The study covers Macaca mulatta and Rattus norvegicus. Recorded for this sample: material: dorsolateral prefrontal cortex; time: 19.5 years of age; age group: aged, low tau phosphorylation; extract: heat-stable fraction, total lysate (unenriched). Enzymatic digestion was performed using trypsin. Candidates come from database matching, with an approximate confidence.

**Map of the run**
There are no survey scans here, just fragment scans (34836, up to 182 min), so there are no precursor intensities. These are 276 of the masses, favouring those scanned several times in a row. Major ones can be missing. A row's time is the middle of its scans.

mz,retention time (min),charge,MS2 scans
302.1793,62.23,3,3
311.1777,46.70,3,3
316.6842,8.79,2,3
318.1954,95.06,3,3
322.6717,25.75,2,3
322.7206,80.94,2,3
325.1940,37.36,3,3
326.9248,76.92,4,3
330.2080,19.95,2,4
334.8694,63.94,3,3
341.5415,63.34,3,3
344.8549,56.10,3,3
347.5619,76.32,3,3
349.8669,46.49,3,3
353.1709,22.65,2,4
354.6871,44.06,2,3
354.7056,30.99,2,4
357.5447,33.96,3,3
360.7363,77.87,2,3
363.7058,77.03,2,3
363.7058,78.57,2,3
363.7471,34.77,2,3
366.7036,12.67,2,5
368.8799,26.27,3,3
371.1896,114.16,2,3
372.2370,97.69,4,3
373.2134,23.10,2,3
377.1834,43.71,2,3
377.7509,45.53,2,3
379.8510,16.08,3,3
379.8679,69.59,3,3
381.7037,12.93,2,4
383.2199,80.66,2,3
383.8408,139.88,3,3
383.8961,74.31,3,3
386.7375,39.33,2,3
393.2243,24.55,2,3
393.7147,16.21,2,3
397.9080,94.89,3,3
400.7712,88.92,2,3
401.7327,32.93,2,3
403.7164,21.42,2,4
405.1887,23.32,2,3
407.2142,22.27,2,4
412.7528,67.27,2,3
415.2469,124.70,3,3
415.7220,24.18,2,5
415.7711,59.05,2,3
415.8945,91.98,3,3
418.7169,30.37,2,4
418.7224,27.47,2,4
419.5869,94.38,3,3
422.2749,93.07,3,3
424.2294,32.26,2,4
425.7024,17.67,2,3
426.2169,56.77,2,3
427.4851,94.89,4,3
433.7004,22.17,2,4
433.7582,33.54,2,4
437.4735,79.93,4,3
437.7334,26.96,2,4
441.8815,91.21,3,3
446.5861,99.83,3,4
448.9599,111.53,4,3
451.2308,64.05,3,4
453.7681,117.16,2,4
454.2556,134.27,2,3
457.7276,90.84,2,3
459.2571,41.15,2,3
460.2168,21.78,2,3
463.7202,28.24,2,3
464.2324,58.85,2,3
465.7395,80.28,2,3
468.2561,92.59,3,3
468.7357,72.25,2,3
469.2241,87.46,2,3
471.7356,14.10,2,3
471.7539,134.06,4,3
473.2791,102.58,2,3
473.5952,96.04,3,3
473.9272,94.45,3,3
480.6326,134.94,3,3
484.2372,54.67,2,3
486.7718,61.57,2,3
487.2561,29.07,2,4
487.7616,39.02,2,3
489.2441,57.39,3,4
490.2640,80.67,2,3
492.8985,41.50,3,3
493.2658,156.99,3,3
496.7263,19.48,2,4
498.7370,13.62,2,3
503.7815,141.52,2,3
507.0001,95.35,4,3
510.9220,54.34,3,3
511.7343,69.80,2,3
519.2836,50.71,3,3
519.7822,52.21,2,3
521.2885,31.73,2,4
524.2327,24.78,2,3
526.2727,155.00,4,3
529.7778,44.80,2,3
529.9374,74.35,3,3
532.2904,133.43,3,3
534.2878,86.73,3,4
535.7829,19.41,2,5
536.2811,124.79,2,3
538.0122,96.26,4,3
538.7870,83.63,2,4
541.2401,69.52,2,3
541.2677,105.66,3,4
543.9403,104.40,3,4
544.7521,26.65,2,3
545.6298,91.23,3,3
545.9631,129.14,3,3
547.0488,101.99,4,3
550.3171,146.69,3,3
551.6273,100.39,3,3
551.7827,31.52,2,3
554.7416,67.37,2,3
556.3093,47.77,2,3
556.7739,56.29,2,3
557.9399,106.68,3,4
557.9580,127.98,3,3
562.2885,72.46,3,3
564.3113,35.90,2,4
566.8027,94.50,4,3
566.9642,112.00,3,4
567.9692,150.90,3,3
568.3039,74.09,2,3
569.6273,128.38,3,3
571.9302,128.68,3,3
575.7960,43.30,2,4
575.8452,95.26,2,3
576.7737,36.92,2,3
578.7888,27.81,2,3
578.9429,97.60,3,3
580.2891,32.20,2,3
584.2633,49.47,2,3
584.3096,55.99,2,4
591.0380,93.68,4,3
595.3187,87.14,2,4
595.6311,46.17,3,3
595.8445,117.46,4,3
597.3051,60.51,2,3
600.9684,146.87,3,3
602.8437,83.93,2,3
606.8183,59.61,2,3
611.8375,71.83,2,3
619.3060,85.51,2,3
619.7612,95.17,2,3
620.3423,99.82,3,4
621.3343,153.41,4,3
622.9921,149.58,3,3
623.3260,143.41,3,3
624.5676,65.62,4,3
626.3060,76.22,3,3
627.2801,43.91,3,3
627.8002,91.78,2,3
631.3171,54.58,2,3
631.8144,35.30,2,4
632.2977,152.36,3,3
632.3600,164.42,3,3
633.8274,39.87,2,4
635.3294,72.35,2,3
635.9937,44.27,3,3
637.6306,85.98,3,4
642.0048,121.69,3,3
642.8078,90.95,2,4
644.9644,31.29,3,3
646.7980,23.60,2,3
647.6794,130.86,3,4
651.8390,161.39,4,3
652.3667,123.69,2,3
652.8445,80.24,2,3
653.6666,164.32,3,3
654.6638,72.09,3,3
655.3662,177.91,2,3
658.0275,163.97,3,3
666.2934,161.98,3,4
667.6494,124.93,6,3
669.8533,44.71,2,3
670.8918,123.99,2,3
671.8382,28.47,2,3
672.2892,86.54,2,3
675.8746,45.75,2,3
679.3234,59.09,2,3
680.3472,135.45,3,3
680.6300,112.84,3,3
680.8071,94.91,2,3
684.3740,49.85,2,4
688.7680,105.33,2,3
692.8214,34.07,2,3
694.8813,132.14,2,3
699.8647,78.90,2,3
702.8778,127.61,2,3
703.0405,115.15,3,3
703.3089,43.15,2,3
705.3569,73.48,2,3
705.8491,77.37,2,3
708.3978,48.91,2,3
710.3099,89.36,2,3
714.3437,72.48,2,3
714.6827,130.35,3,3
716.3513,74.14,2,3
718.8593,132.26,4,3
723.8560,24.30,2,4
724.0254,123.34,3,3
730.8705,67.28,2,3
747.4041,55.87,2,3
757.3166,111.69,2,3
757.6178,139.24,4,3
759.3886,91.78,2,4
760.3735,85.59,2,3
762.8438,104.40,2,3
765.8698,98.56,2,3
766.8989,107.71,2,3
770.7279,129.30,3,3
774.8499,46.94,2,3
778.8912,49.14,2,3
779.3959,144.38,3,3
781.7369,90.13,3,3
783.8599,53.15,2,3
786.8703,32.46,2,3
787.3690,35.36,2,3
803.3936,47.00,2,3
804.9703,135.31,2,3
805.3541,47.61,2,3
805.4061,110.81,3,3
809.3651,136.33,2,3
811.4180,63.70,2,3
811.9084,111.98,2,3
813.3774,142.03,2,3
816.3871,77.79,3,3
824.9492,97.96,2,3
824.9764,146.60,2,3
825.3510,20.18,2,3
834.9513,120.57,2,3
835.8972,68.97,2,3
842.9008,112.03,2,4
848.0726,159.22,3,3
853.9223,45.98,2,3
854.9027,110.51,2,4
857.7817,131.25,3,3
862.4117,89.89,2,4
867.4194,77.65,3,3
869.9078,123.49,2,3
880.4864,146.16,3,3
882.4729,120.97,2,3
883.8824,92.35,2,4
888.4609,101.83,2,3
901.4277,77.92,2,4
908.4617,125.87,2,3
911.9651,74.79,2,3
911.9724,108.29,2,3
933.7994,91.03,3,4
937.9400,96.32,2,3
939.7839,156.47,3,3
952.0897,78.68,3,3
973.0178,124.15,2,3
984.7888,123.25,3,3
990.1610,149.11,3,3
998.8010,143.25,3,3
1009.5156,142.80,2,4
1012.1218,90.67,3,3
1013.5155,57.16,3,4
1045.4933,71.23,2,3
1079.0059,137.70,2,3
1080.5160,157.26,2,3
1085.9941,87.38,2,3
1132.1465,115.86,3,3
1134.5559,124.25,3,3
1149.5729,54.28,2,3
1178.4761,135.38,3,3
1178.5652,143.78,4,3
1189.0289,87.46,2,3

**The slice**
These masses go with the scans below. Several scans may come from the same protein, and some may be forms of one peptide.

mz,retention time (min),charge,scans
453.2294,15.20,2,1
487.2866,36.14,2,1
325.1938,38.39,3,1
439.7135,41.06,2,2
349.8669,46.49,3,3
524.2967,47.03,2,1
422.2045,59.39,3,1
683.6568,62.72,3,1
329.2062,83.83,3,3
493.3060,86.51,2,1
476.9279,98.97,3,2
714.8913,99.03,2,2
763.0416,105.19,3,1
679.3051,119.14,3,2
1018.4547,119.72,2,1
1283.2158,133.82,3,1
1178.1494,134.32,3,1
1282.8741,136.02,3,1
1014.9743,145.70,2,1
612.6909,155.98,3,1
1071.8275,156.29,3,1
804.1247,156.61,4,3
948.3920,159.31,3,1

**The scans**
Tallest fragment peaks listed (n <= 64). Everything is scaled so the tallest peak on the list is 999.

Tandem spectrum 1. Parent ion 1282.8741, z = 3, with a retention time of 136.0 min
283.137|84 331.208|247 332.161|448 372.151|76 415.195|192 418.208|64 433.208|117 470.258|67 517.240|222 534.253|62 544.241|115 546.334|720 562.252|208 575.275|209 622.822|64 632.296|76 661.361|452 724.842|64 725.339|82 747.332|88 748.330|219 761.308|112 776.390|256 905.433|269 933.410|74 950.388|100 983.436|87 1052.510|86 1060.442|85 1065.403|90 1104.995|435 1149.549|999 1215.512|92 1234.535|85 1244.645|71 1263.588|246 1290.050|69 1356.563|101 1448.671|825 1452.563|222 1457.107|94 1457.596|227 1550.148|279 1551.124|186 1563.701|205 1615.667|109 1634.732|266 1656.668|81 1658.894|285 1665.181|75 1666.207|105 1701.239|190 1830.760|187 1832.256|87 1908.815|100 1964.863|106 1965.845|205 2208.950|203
Sequences that fit:
  GQPYATEWSDDESGNPFGGSEAN(deam)GGANPFEDDSKGVR picked at isotope +1 [90%]
Marked peaks:
y10 1149.549
y14 1448.671
y5 546.334
y6 661.361
int PYA 332.161
y22(2+) 1104.995
y30(2+) 1550.148
y8 905.433
y16 1634.732
y7 776.390
y3 331.208
y11 1263.588
b5 517.240
int PYATEW 748.330
y10(2+) 575.275
int PYATE 562.252
y15 1563.701
y22 2208.950
y35(2+) 1830.760
int PYAT 433.208
y20 1964.863
y29(2+) 1457.107
b7 747.332
y9 1052.510
b3 283.137
y14(2+) 13C 725.339
y32-17(2+) 1656.668
y11(2+) 632.296
y32(2+) 1665.181
b8 933.410
y26-17(2+) 1290.050
y14(2+) 724.842

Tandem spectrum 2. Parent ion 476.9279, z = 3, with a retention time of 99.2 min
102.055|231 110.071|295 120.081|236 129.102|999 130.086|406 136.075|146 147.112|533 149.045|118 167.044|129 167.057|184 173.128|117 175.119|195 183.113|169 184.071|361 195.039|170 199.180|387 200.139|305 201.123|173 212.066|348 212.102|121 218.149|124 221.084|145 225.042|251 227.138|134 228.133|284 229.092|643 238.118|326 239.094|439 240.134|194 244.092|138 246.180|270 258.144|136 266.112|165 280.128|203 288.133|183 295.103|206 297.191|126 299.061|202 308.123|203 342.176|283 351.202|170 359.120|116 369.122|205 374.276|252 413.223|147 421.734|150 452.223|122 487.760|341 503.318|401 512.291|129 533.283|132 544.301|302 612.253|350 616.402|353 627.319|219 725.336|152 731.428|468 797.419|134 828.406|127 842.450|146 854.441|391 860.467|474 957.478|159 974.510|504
Sequences that fit:
  NNLLNEDLEKVK [99%]
Marked peaks:
y1-18 129.102
b2 229.092
y1 147.112
y8 974.510
y7 860.467
y6 731.428
y1-17 130.086
y4 503.318
y5 616.402
b2-17 212.066
y8(2+) 487.760
y9(2+) 544.301
b3 342.176
y2 246.180
y3 374.276
E immonium 102.055
y8-17 957.478
y7-18(2+) 421.734
int NED 359.120

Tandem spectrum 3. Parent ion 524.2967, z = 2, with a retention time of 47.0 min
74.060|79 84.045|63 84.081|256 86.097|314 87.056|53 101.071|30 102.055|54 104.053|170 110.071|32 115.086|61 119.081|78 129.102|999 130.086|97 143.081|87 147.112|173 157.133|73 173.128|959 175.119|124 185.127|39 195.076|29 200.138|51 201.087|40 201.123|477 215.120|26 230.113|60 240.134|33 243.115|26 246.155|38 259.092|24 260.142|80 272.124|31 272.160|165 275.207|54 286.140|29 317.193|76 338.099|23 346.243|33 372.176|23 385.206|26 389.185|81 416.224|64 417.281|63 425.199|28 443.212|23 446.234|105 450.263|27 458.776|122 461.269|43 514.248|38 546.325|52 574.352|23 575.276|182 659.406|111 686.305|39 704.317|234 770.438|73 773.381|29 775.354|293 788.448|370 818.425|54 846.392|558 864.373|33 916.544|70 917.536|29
Sequences that fit:
  MKELEAAKK [99%]
Marked peaks:
y1-18 129.102
y7 788.448
L/I immonium 86.097
K-17 immonium 84.081
y1 147.112
M immonium 104.053
y8(2+) 458.776
y6 659.406
y1-17 130.086
b3 389.185
b2 260.142
y7-18 770.438
y8 916.544
E-18 immonium 84.045
y4 417.281
E immonium 102.055
y2 275.207
y5 546.325
y3 346.243
int EAA 272.124
b7 773.381
y8-17(2+) 450.263
b2-17 243.115
int LEAA 385.206
int ELE 372.176
int ELEA 443.212

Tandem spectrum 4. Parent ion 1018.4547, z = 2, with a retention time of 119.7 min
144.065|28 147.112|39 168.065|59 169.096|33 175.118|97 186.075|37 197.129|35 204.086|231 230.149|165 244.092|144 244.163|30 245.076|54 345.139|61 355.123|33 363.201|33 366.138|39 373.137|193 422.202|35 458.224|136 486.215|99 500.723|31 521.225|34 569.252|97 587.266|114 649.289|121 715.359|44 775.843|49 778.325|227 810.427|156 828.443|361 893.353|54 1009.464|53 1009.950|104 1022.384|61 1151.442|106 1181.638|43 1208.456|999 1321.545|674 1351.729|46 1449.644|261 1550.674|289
Sequences that fit:
  AGDELTKLGEEDEQGWCR [99%]
Marked peaks:
y10 1208.456
y11 1321.545
b8 828.443
y13 1550.674
y12 1449.644
y6 778.325
b4 373.137
int TK 230.149
b8-18 810.427
b3 244.092
a5 458.224
y5 649.289
b6 587.266
y9 1151.442
p-17(2+) 1009.950
b5 486.215
b6-18 569.252
y1 175.118
y8 1022.384
a4 345.139
int DE 245.076
y7 893.353
p-18(2+) 1009.464
y13(2+) 775.843
b7 715.359
y4 521.225
b4-18 355.123

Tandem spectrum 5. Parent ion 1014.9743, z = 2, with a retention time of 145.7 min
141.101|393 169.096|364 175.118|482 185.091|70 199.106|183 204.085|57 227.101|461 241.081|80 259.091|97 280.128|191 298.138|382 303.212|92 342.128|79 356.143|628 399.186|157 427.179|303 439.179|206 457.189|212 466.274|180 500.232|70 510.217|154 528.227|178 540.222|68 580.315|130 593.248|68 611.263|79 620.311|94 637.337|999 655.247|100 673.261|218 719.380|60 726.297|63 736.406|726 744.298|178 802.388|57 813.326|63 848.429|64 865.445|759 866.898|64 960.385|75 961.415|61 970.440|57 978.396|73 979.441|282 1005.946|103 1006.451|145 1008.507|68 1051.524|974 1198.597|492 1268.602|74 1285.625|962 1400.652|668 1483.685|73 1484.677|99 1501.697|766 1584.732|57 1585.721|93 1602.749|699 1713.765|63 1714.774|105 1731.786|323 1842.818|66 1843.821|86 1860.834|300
Sequences that fit:
  APEETTDSFWEVGNYKR [90%]
Marked peaks:
y5 637.337
y8 1051.524
y10 1285.625
y12 1501.697
y7 865.445
y6 736.406
y13 1602.749
y11 1400.652
int PEE 356.143
y9 1198.597
y1 175.118
int PE 227.101
a2 141.101
b3 298.138
b2 169.096
y14 1731.786
b4 427.179
y15 1860.834
y16(2+) 979.441
int PEETTD 673.261
int PEET 457.189
b3-18 280.128
int PE-28 199.106
y3 466.274
b7 744.298
b5 528.227
a4 399.186
b5-18 510.217
p-17(2+) 1006.451
y4 580.315
y14-17 1714.774
y12-17 1484.677
int EE 259.091
y5-17 620.311
y13-17 1585.721
y2 303.212
y15-18 13C 1843.821
int EE-18 241.081
b6-18 611.263
b9-18 960.385
y10-17 1268.602
y12-18 1483.685
b9 978.396
a5 500.232
y15-18 1842.818
b8-18 813.326
y14-18 1713.765
y6-17 719.380
y13-18 1584.732
y16-18(2+) 970.440

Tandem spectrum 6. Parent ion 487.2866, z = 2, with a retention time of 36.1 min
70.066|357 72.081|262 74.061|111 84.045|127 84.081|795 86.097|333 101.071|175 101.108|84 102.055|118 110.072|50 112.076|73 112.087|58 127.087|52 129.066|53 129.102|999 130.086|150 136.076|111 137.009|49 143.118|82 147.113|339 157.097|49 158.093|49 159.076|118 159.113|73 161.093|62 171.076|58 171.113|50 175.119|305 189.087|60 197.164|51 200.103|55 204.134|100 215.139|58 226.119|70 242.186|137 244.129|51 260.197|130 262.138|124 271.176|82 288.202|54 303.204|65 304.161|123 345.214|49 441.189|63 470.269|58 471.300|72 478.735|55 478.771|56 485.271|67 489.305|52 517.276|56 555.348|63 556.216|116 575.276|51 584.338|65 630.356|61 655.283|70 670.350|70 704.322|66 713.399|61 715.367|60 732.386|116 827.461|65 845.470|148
Sequences that fit:
  KLQDKVDK [99%]
Marked peaks:
y1-18 129.102
K-17 immonium 84.081
y1 147.113
L/I immonium 86.097
V immonium 72.081
Q immonium 101.071
y1-17 130.086
y7 845.470
b2 242.186
Q-17 immonium 84.045
y2 262.138
y6 732.386
a1 101.108
b4 485.271
b7 827.461
y6-17 715.367
p-17(2+) 478.771
y4 489.305
y2-18 244.129

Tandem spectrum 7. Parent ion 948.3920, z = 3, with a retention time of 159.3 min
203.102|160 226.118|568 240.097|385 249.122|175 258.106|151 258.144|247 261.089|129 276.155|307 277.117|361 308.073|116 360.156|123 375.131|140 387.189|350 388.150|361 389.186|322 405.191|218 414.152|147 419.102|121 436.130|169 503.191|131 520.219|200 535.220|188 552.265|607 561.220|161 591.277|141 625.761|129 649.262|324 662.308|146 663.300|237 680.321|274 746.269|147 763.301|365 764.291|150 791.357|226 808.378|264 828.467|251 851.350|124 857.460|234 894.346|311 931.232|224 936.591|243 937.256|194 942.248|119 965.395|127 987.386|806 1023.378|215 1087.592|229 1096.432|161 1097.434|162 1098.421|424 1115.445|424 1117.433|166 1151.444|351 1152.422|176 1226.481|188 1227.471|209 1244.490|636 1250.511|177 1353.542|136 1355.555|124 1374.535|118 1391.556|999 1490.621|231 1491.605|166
Sequences that fit:
  TTPQYMENM(ox)EQVFEQ(deam)C(cam)QQFEEK picked at isotope +2 [85%]
Marked peaks:
y15-17(2+) 987.386
y4 552.265
int PQYMEN 763.301
y3-18 387.189
int PQYME 649.262
y2 276.155
y5 680.321
y6 808.378
y2-18 258.144
y5-17 663.300
y6-17 791.357
y3 405.191
int PQYM 520.219
y9 1226.481
y17-17(2+) 1117.433
y8 1097.434
b2 203.102
y5-18 662.308
b5 591.277
int MEN 375.131
b8 965.395
y10-18 1355.555
b7 851.350

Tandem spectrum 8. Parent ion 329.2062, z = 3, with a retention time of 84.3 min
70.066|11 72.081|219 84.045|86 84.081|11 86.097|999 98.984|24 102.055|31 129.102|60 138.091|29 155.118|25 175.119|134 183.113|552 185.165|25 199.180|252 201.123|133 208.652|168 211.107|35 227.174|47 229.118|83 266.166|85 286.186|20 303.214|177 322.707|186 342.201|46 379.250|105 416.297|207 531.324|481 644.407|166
Sequences that fit:
  EVLLDIKR [99%]
Marked peaks:
L/I immonium 86.097
y4 531.324
int LL-28 199.180
V immonium 72.081
y3 416.297
y5(2+) 322.707
y2 303.214
y3(2+) 208.652
y5 644.407
y1 175.119
a2 201.123
y6(2+) 379.250
E-18 immonium 84.045
y4(2+) 266.166
b2 229.118
int LL 227.174
b3 342.201
b2-18 211.107
a1 102.055
y2-17 286.186
K-17 immonium 84.081

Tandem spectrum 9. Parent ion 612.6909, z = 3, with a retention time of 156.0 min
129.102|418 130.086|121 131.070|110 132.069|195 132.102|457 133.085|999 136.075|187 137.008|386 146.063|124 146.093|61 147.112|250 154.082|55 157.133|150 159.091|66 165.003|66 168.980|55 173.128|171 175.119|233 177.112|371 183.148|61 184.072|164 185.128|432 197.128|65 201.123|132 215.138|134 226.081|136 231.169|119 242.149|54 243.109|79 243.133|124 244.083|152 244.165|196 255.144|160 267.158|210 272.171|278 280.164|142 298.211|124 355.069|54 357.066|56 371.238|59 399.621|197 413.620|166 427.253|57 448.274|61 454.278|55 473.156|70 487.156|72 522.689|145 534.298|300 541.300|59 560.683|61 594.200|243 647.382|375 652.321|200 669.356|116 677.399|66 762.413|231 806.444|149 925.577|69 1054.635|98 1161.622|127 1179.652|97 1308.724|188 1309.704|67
Sequences that fit:
  IALENQLEQLRPVTVL [99%]
Marked peaks:
y1 132.102
b2 185.128
b6-17 652.321
b11 1308.724
a2 157.133
b3 298.211
y2 231.169
b6 669.356
y9 1054.635
y8 925.577
b5 541.300
b4 427.253

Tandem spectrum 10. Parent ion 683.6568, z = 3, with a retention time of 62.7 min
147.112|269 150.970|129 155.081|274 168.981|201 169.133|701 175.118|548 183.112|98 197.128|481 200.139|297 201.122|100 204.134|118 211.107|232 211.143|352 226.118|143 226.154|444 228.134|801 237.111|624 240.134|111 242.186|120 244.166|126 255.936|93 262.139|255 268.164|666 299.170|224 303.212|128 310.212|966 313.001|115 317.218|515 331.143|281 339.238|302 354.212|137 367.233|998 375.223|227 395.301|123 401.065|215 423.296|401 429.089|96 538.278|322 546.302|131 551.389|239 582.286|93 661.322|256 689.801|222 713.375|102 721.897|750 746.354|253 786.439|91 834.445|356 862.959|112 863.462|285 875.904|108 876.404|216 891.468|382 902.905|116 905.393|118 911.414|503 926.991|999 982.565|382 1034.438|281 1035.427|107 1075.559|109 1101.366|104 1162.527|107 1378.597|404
Sequences that fit:
  VQAMQISEKEEDDNEKR [99%]
Marked peaks:
b2 228.134
y1 175.118
y15(2+) 911.414
y11 1378.597
a2 200.139
y8 1034.438
int QAM 331.143
y5 661.322
y12(2+) 746.354
b2-17 211.107
b3 299.170
y11(2+) 689.801
y14(2+) 13C 876.404
y4 546.302
y2 303.212
y7 905.393
y15-17(2+) 902.905
y14(2+) 875.904
y9 1162.527

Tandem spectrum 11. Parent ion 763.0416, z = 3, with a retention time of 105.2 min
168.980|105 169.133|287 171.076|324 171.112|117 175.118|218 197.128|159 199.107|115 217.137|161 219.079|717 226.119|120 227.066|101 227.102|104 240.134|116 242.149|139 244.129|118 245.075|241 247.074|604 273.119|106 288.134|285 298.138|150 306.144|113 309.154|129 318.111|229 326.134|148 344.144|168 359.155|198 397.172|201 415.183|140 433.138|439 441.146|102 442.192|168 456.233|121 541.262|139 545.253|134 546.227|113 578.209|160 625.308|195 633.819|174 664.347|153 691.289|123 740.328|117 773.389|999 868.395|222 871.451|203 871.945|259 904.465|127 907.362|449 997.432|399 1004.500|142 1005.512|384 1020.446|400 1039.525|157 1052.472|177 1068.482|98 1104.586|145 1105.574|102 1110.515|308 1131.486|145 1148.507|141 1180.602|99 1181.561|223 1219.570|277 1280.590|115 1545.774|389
Sequences that fit:
  DMADLPVPTQDVTSDDKQALK [90%]
Marked peaks:
y14(2+) 773.389
a2 219.079
b2 247.074
b4 433.138
y14 1545.774
y9 1005.512
y16(2+) 13C 871.945
b3 318.111
y16(2+) 871.451
int DDK 359.155
int PTQD 442.192
y10 1104.586
int PTQDV 541.262
y8 904.465
b5 546.227

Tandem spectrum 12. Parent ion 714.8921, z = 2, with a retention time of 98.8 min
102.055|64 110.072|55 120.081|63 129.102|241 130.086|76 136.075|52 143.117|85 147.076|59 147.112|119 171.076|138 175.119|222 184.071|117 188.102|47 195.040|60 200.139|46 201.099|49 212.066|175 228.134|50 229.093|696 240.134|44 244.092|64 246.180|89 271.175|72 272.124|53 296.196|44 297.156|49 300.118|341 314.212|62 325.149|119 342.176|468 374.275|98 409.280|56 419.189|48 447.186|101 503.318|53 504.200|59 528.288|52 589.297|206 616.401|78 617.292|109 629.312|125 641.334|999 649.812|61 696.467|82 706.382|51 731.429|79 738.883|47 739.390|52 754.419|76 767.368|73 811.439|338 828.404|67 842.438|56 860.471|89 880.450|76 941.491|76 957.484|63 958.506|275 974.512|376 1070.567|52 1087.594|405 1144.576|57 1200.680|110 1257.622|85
Same neutral mass as scan 2, in a different charge state and at about the same time. Shared peaks include scan 2's y1, y2, y3, y4, y5, y6, y7 and y8.
Sequences that fit:
  NNLLNEDLEKVK [90%]
Marked peaks:
b2 229.093
b3 342.176
y9 1087.594
y8 974.512
y1-18 129.102
b2-17 212.066
y1 147.112
b3-17 325.149
y10 1200.680
y3 374.275
y2 246.180
y7 860.471
y6 731.429
y5 616.401
y1-17 130.086
E immonium 102.055
y8-17 957.484
y4 503.318
y9-17 1070.567
a2 201.099

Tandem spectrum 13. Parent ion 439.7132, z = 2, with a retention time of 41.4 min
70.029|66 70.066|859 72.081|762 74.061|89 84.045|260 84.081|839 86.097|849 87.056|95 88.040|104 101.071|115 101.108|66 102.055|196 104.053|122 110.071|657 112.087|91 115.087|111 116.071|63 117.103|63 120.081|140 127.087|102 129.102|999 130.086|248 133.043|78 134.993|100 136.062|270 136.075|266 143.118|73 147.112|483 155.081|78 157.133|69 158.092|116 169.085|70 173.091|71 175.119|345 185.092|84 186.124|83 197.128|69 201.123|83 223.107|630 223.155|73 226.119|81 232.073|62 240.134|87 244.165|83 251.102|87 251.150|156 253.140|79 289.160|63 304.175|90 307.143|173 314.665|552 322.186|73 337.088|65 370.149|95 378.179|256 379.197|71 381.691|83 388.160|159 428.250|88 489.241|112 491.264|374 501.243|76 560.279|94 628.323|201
Sequences that fit:
  SYHLAC(cam)K [99%]
Marked peaks:
y1-18 129.102
L/I immonium 86.097
K-17 immonium 84.081
H immonium 110.071
a2 223.107
y5(2+) 314.665
y1 147.112
y4 491.264
Y immonium 136.075
y3 378.179
y1-17 130.086
y5 628.323
y2 307.143
b3 388.160
b3-18 370.149
b2 251.102
C(cam) immonium 133.043
b4 501.243
int HLA 322.186
K immonium 101.108

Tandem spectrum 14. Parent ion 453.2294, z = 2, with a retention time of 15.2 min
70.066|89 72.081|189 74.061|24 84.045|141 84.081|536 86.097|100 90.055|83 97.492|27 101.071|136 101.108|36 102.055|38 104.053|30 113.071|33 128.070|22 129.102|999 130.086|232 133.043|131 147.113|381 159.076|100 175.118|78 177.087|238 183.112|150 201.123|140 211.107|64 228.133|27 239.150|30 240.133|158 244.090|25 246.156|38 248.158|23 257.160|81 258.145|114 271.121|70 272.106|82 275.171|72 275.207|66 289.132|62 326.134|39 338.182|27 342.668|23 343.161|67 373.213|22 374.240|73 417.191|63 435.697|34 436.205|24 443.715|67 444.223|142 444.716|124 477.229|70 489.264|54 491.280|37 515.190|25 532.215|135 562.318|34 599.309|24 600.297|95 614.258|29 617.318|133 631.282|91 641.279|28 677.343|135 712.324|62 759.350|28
Sequences that fit:
  C(cam)KQDVQK [99%]
Marked peaks:
y1-18 129.102
K-17 immonium 84.081
y1 147.113
y1-17 130.086
V immonium 72.081
p-18(2+) 444.223
Q-17 immonium 84.045
Q immonium 101.071
b4 532.215
y5 617.318
a1 133.043
p-17(2+) 444.716
y2-17 258.145
y5-17 600.297
b5 631.282
b2-17 272.106
y2-18 257.160
y3 374.240
y2 275.171
b2-18 271.121
int QDV 343.161
b3 417.191
b2 289.132
y4 489.264
K immonium 101.108
b5-17 614.258
b6 759.350
b4-17 515.190
y5-18 599.309
y6(2+) 373.213

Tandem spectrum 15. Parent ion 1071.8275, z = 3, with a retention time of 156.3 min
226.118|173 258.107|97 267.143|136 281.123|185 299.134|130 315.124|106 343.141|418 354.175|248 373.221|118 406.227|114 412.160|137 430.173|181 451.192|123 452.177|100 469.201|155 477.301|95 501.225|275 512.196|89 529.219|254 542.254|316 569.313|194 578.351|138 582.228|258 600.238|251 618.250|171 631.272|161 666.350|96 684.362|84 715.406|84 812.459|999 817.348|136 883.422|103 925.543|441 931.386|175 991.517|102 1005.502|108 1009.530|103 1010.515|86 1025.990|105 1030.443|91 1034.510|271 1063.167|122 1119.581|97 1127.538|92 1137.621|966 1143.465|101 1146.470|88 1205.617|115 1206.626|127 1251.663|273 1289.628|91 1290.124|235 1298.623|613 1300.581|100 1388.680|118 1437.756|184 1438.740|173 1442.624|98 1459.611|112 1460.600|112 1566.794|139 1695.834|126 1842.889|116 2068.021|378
Sequences that fit:
  STSGPGMPMNWPQFEEWNPDLPHTTTKK [99%]
Marked peaks:
y7 812.459
y10 1137.621
y21(2+) 1298.623
y8 925.543
int PMN 343.141
y17 2068.021
y11 1251.663
y17(2+) 1034.510
int PMNW 529.219
b7-18 600.238
y21-17(2+) 1290.124
y10(2+) 569.313
y12 1437.756
int EWN 430.173
int PQ 226.118
b7 618.250
int PQFEE 631.272
b6-18 469.201
y13 1566.794
y5 578.351
int EWN-18 412.160
int PQFEEW 817.348
int SGPG 299.134
y14 1695.834
y15 1842.889
b4-18 315.124
y17-17(2+) 1025.990
b3-18 258.107
int PHTTTK 666.350
y4 477.301
y18(2+) 1127.538
y21-18(2+) 1289.628
b11 1146.470
y6 715.406

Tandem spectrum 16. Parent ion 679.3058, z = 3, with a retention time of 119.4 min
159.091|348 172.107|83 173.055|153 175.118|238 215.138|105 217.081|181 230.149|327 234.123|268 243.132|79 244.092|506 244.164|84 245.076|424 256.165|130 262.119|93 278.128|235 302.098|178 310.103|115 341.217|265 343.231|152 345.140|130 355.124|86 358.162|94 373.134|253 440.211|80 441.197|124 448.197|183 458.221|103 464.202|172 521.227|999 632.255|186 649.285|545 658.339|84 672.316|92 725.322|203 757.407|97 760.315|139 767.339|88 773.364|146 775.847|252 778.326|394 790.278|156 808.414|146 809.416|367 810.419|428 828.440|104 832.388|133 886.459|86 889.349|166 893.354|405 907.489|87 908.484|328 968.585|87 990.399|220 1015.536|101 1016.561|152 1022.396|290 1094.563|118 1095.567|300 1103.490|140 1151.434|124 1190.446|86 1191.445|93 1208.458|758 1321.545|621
Same neutral mass as scan 4, in a different charge state and at about the same time. Recurring here: scan 4's y5, y6, y7, y8, y9, y10, y11 and y13(2+).
Sequences that fit:
  AGDELTKLGEEDEQGWCR [99%]
Marked peaks:
y4 521.227
y10 1208.458
y11 1321.545
y5 649.285
b3 244.092
int DE 245.076
y7 893.354
y6 778.326
W immonium 159.091
int TK 230.149
y8 1022.396
b4 373.134
y13(2+) 775.847
y1 175.118
y2 278.128
y12(2+) 725.322
y5-17 632.255
int DE-28 217.081
int GDE 302.098
y3 464.202
int GD 173.055
int LTK 343.231
y6-18 760.315
y14(2+) 832.388
a4 345.140
y9 1151.434
int LT 215.138
b8 828.440
int DEL 358.162
y10-18 13C 1191.445
y13-17(2+) 767.339
b4-18 355.124
y10-18 1190.446
int EL 243.132

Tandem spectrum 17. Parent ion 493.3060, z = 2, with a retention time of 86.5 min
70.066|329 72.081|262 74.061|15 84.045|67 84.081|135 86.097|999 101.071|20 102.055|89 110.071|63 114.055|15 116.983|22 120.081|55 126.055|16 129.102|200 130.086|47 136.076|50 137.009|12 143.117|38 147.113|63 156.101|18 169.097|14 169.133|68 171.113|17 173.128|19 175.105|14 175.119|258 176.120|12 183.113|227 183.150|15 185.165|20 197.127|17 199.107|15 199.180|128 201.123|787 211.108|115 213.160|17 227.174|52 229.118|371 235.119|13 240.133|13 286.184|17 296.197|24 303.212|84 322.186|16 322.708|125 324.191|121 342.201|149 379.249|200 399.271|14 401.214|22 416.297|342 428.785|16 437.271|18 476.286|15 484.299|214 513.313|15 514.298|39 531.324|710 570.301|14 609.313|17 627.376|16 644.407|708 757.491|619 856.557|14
The same neutral mass as scan 8, in a different charge state, but 2 min later. The peaks in common include scan 8's b3, y1, y2, y3, y4, y5, y5(2+) and y6(2+).
Sequences that fit:
  EVLLDIKR [99%]
Marked peaks:
L/I immonium 86.097
a2 201.123
y4 531.324
y5 644.407
y6 757.491
b2 229.118
y3 416.297
V immonium 72.081
y1 175.119
p-18(2+) 484.299
y6(2+) 379.249
b3 342.201
K-17 immonium 84.081
int LL-28 199.180
y5(2+) 322.708
b3-18 324.191
b2-18 211.108
a1 102.055
y2 303.212
E-18 immonium 84.045
int LL 227.174
y4-17 514.298
int VL-28 185.165
b4-18 437.271
y2-17 286.184
int VL 213.160
y7(2+) 428.785
y5-17 627.376
y4-18 513.313
y3-17 399.271
y7 856.557

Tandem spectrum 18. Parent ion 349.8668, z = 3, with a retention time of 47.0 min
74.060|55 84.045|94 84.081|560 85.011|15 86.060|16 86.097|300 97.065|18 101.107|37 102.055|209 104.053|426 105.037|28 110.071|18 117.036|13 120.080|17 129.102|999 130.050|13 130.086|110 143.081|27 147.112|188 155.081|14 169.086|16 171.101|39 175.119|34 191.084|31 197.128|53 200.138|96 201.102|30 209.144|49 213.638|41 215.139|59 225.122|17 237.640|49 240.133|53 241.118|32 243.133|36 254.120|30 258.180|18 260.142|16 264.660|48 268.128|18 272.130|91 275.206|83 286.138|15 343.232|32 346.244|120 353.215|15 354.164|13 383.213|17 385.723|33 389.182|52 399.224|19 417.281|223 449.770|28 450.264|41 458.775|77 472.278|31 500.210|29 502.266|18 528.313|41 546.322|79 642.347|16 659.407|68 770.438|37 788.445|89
The same neutral mass as scan 3, at another charge and at about the same time. Recurring here: that scan's y1, y2, y3, y4, y5, y6, y7 and y8(2+).
Sequences that fit:
  MKELEAAKK [99%]
Marked peaks:
y1-18 129.102
K-17 immonium 84.081
M immonium 104.053
L/I immonium 86.097
y4 417.281
E immonium 102.055
y1 147.112
y3 346.244
y1-17 130.086
int AK 200.138
E-18 immonium 84.045
y7 788.445
y2 275.206
y5 546.322
y8(2+) 458.775
y6 659.407
int EL-28 215.139
y1(2+) 74.060
b3 389.182
y4(2+) 209.144
y5-18(2+) 264.660
y8-17(2+) 450.264
y5-18 528.313
K immonium 101.107
y7-18 770.438
int EL 243.133
y7-18(2+) 385.723
y8-18(2+) 449.770
int AA 143.081
b4 502.266
y2-17 258.180
int EL-18 225.122
b2 260.142

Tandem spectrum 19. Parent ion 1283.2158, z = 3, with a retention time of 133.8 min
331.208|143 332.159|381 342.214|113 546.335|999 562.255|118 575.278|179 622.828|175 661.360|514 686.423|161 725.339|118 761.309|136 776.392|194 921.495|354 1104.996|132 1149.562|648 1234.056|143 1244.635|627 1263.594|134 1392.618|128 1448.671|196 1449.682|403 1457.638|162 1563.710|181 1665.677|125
Sequences that fit:
  GQPYATEWSDDESGNPFGGSEAN(deam)GGANPFEDDSKGVR picked at isotope +2 [85%]
Marked peaks:
y5 546.335
y10 1149.562
y6 661.360
y14 13C 1449.682
int PYA 332.159
y14 1448.671
y7 776.392
y15 1563.710
y10(2+) 575.278
y3 331.208
y25(2+) 1234.056
y11 1263.594
y22(2+) 1104.996

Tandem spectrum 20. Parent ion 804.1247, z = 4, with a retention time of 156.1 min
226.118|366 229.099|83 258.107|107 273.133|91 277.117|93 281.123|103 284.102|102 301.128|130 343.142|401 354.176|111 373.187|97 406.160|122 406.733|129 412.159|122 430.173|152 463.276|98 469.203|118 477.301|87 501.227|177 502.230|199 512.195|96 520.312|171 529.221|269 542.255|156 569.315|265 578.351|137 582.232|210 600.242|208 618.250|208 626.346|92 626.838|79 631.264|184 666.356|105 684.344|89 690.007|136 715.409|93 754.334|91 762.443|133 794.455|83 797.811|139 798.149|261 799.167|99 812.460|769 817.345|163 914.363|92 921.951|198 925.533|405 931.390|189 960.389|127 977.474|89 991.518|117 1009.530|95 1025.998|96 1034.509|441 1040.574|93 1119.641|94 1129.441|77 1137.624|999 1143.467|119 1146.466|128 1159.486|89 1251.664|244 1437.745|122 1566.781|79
Same neutral mass as scan 15, at another charge and at about the same time. The peaks in common include that scan's y6, y7, y10, y10(2+), y11, y12, y13 and y17(2+).
Sequences that fit:
  STSGPGMPMNWPQFEEWNPDLPHTTTKK [99%]
Marked peaks:
y10 1137.624
y7 812.460
y17(2+) 1034.509
int PMN 343.142
int PQ 226.118
int PMNW 529.221
y10(2+) 569.315
y11 1251.664
b7 618.250
b7-18 600.242
int PQFE 502.230
y15(2+) 921.951
int PQFEEW 817.345
int EWN 430.173
y5 578.351
y17(3+) 690.007
int NW 301.128
y7(2+) 406.733
b11 1146.466
b10 960.389
int EWN-18 412.159
int FEE 406.160
y12 1437.745
b6-18 469.203
b3-18 258.107
int PHTTTK 666.356
y8(2+) 463.276
int PQF 373.187
y17-17(2+) 1025.998
int FE 277.117
y6 715.409
y9 1040.574
int NW-28 273.133
int PMNWPQ 754.334
y16-17(2+) 977.474
y4 477.301
int MP 229.099
y7-18 794.455
y13 1566.781
b11-17 1129.441

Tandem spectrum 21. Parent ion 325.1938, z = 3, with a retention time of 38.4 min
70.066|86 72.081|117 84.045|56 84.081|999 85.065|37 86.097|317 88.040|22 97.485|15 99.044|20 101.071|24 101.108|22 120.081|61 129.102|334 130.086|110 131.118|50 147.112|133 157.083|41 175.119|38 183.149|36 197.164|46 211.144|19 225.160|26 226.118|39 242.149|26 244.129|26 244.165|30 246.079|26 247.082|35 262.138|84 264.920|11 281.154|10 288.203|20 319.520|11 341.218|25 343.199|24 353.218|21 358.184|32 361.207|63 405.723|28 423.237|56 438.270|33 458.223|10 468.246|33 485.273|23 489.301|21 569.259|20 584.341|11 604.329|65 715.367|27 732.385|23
The same neutral mass as scan 6, at another charge, but 2 min later. Recurring here: that scan's b4, y1, y2, y4 and y6.
Sequences that fit:
  KLQDKVDK [99%]
Marked peaks:
K-17 immonium 84.081
y1-18 129.102
L/I immonium 86.097
y1 147.112
V immonium 72.081
y1-17 130.086
y2 262.138
y5 604.329
y3 361.207
y7(2+) 423.237
Q-17 immonium 84.045
b4-17 468.246
y6-17(2+) 358.184
b7-17(2+) 405.723
y2-18 244.129
b2-17 225.160
Q immonium 101.071
y3-18 343.199
y6 732.385
b4 485.273
a1 101.108
D immonium 88.040
y4 489.301
b3-17 353.218
p-17(3+) 319.520
int DKVD 458.223

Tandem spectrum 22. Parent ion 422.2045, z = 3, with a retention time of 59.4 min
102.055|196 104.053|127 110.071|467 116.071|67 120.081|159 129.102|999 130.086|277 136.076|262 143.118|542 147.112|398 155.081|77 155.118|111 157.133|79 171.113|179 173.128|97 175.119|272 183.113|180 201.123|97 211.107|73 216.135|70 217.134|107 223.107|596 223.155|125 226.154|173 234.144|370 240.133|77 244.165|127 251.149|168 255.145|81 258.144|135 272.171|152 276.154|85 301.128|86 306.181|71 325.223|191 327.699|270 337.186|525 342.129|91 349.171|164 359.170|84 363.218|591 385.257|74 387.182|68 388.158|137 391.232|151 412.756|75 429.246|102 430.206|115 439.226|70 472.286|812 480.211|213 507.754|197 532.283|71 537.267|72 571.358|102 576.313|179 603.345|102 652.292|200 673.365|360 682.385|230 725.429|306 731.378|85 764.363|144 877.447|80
Relative to scan 13, this peptide measures about 386.18 Da heavier. Shared peaks include scan 13's b3 and y1. Shifted by that mass, divided by the ion's charge: scan 13's y3 to 764.363 (y6 here), y4 to 877.447 (y7 here), y5(2+) to 507.754 (y8(2+) here).
Sequences that fit:
  SYHLAC(cam)KEEK [99%]
Marked peaks:
y1-18 129.102
a2 223.107
H immonium 110.071
y1 147.112
y1-17 130.086
Y immonium 136.076
y8(2+) 507.754
E immonium 102.055
y6 764.363
b3 388.158
y2-18 258.144
y2 276.154
y7 877.447
y7(2+) 439.226
y3-18 387.182

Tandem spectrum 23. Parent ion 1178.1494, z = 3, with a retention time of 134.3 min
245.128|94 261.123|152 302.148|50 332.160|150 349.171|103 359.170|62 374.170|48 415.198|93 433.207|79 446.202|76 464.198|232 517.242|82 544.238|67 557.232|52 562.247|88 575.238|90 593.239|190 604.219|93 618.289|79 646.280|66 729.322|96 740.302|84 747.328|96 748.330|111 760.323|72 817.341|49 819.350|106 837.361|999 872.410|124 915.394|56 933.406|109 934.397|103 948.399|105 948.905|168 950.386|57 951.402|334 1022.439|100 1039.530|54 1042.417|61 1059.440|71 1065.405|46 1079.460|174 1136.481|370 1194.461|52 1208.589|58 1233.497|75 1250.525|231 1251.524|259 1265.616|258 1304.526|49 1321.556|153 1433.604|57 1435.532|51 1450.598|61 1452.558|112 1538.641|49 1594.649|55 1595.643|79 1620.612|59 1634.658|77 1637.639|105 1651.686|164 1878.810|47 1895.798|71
Sequences that fit:
  GQPYATEWSDDESGNPFGGSEANGGANPFEDDSK [99%]
Marked peaks:
y7 837.361
y11 1136.481
y8 951.402
y12 13C 1251.524
y4 464.198
y12 1250.525
y5 593.239
y10 1079.460
y19(2+) 13C 948.905
y17 1651.686
y13 1321.556
int PY 261.123
int PYA 332.160
int PYATEW 748.330
b8 933.406
y7-18 819.350
y19(2+) 948.399
b15 1637.639
y3 349.171
y9 1022.439
b7 747.328
b7-18 729.322
int PF 245.128
int PFEDD 604.219
int PYATE 562.247
y6 740.302
b5 517.242
y16 13C 1595.643
int PYAT 433.207
b6 618.289
y17-17 1634.658
b4 446.202
y12-17 1233.497
y15-18(2+) 760.323
y19 1895.798
int NPF 359.170
y14 1450.598
b15-17 1620.612
b8-18 915.394
y16 1594.649
int PFG 302.148
y17-18(2+) 817.341
y13-17 1304.526
int PFE 374.170

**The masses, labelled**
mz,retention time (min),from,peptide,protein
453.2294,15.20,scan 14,C(cam)KQDVQK,PACSIN1
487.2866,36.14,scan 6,KLQDKVDK,PACSIN1
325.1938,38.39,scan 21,KLQDKVDK,PACSIN1
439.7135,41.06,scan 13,SYHLAC(cam)K,PACSIN1
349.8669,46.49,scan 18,MKELEAAKK,PACSIN1
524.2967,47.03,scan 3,MKELEAAKK,PACSIN1
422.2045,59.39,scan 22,SYHLAC(cam)KEEK,PACSIN1
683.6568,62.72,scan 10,VQAMQISEKEEDDNEKR,CDV3
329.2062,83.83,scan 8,EVLLDIKR,PACSIN1
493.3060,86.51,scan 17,EVLLDIKR,PACSIN1
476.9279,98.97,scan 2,NNLLNEDLEKVK,PACSIN1
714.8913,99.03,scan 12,NNLLNEDLEKVK,PACSIN1
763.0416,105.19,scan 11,DMADLPVPTQDVTSDDKQALK,REPS2
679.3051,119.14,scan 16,AGDELTKLGEEDEQGWCR,PACSIN1
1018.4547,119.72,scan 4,AGDELTKLGEEDEQGWCR,PACSIN1
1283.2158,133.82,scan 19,GQPYATEWSDDESGNPFGGSEAN(deam)GGANPFEDDSKGVR picked at isotope +2,PACSIN1
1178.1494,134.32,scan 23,GQPYATEWSDDESGNPFGGSEANGGANPFEDDSK,PACSIN1
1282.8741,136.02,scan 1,GQPYATEWSDDESGNPFGGSEAN(deam)GGANPFEDDSKGVR picked at isotope +1,PACSIN1
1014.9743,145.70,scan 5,APEETTDSFWEVGNYKR,PACSIN1
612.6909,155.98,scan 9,IALENQLEQLRPVTVL,REPS2
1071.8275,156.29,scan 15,STSGPGMPMNWPQFEEWNPDLPHTTTKK,PACSIN1
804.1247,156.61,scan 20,STSGPGMPMNWPQFEEWNPDLPHTTTKK,PACSIN1
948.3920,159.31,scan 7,TTPQYMENM(ox)EQVFEQ(deam)C(cam)QQFEEK picked at isotope +2,PACSIN1

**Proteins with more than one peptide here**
- Scans 1, 2, 3, 4, 5, 6, 7, 8, 12, 13, 14, 15, 16, 17, 18, 19, 20, 21, 22 and 23: 13 peptides of Protein kinase C and casein kinase substrate in neurons protein 1 (PACSIN1, G7MRS0). These scans cover residues 11-27, 103-114, 150-168, 190-204, 219-240, 247-254, 289-316, 353-389 and 408-425 of its 444 residues.
- Scans 9 and 11: 2 peptides of RALBP1 associated Eps domain containing 2 (REPS2, F7CLI2). These scans cover residues 402-422 and 638-653 of its 653 residues.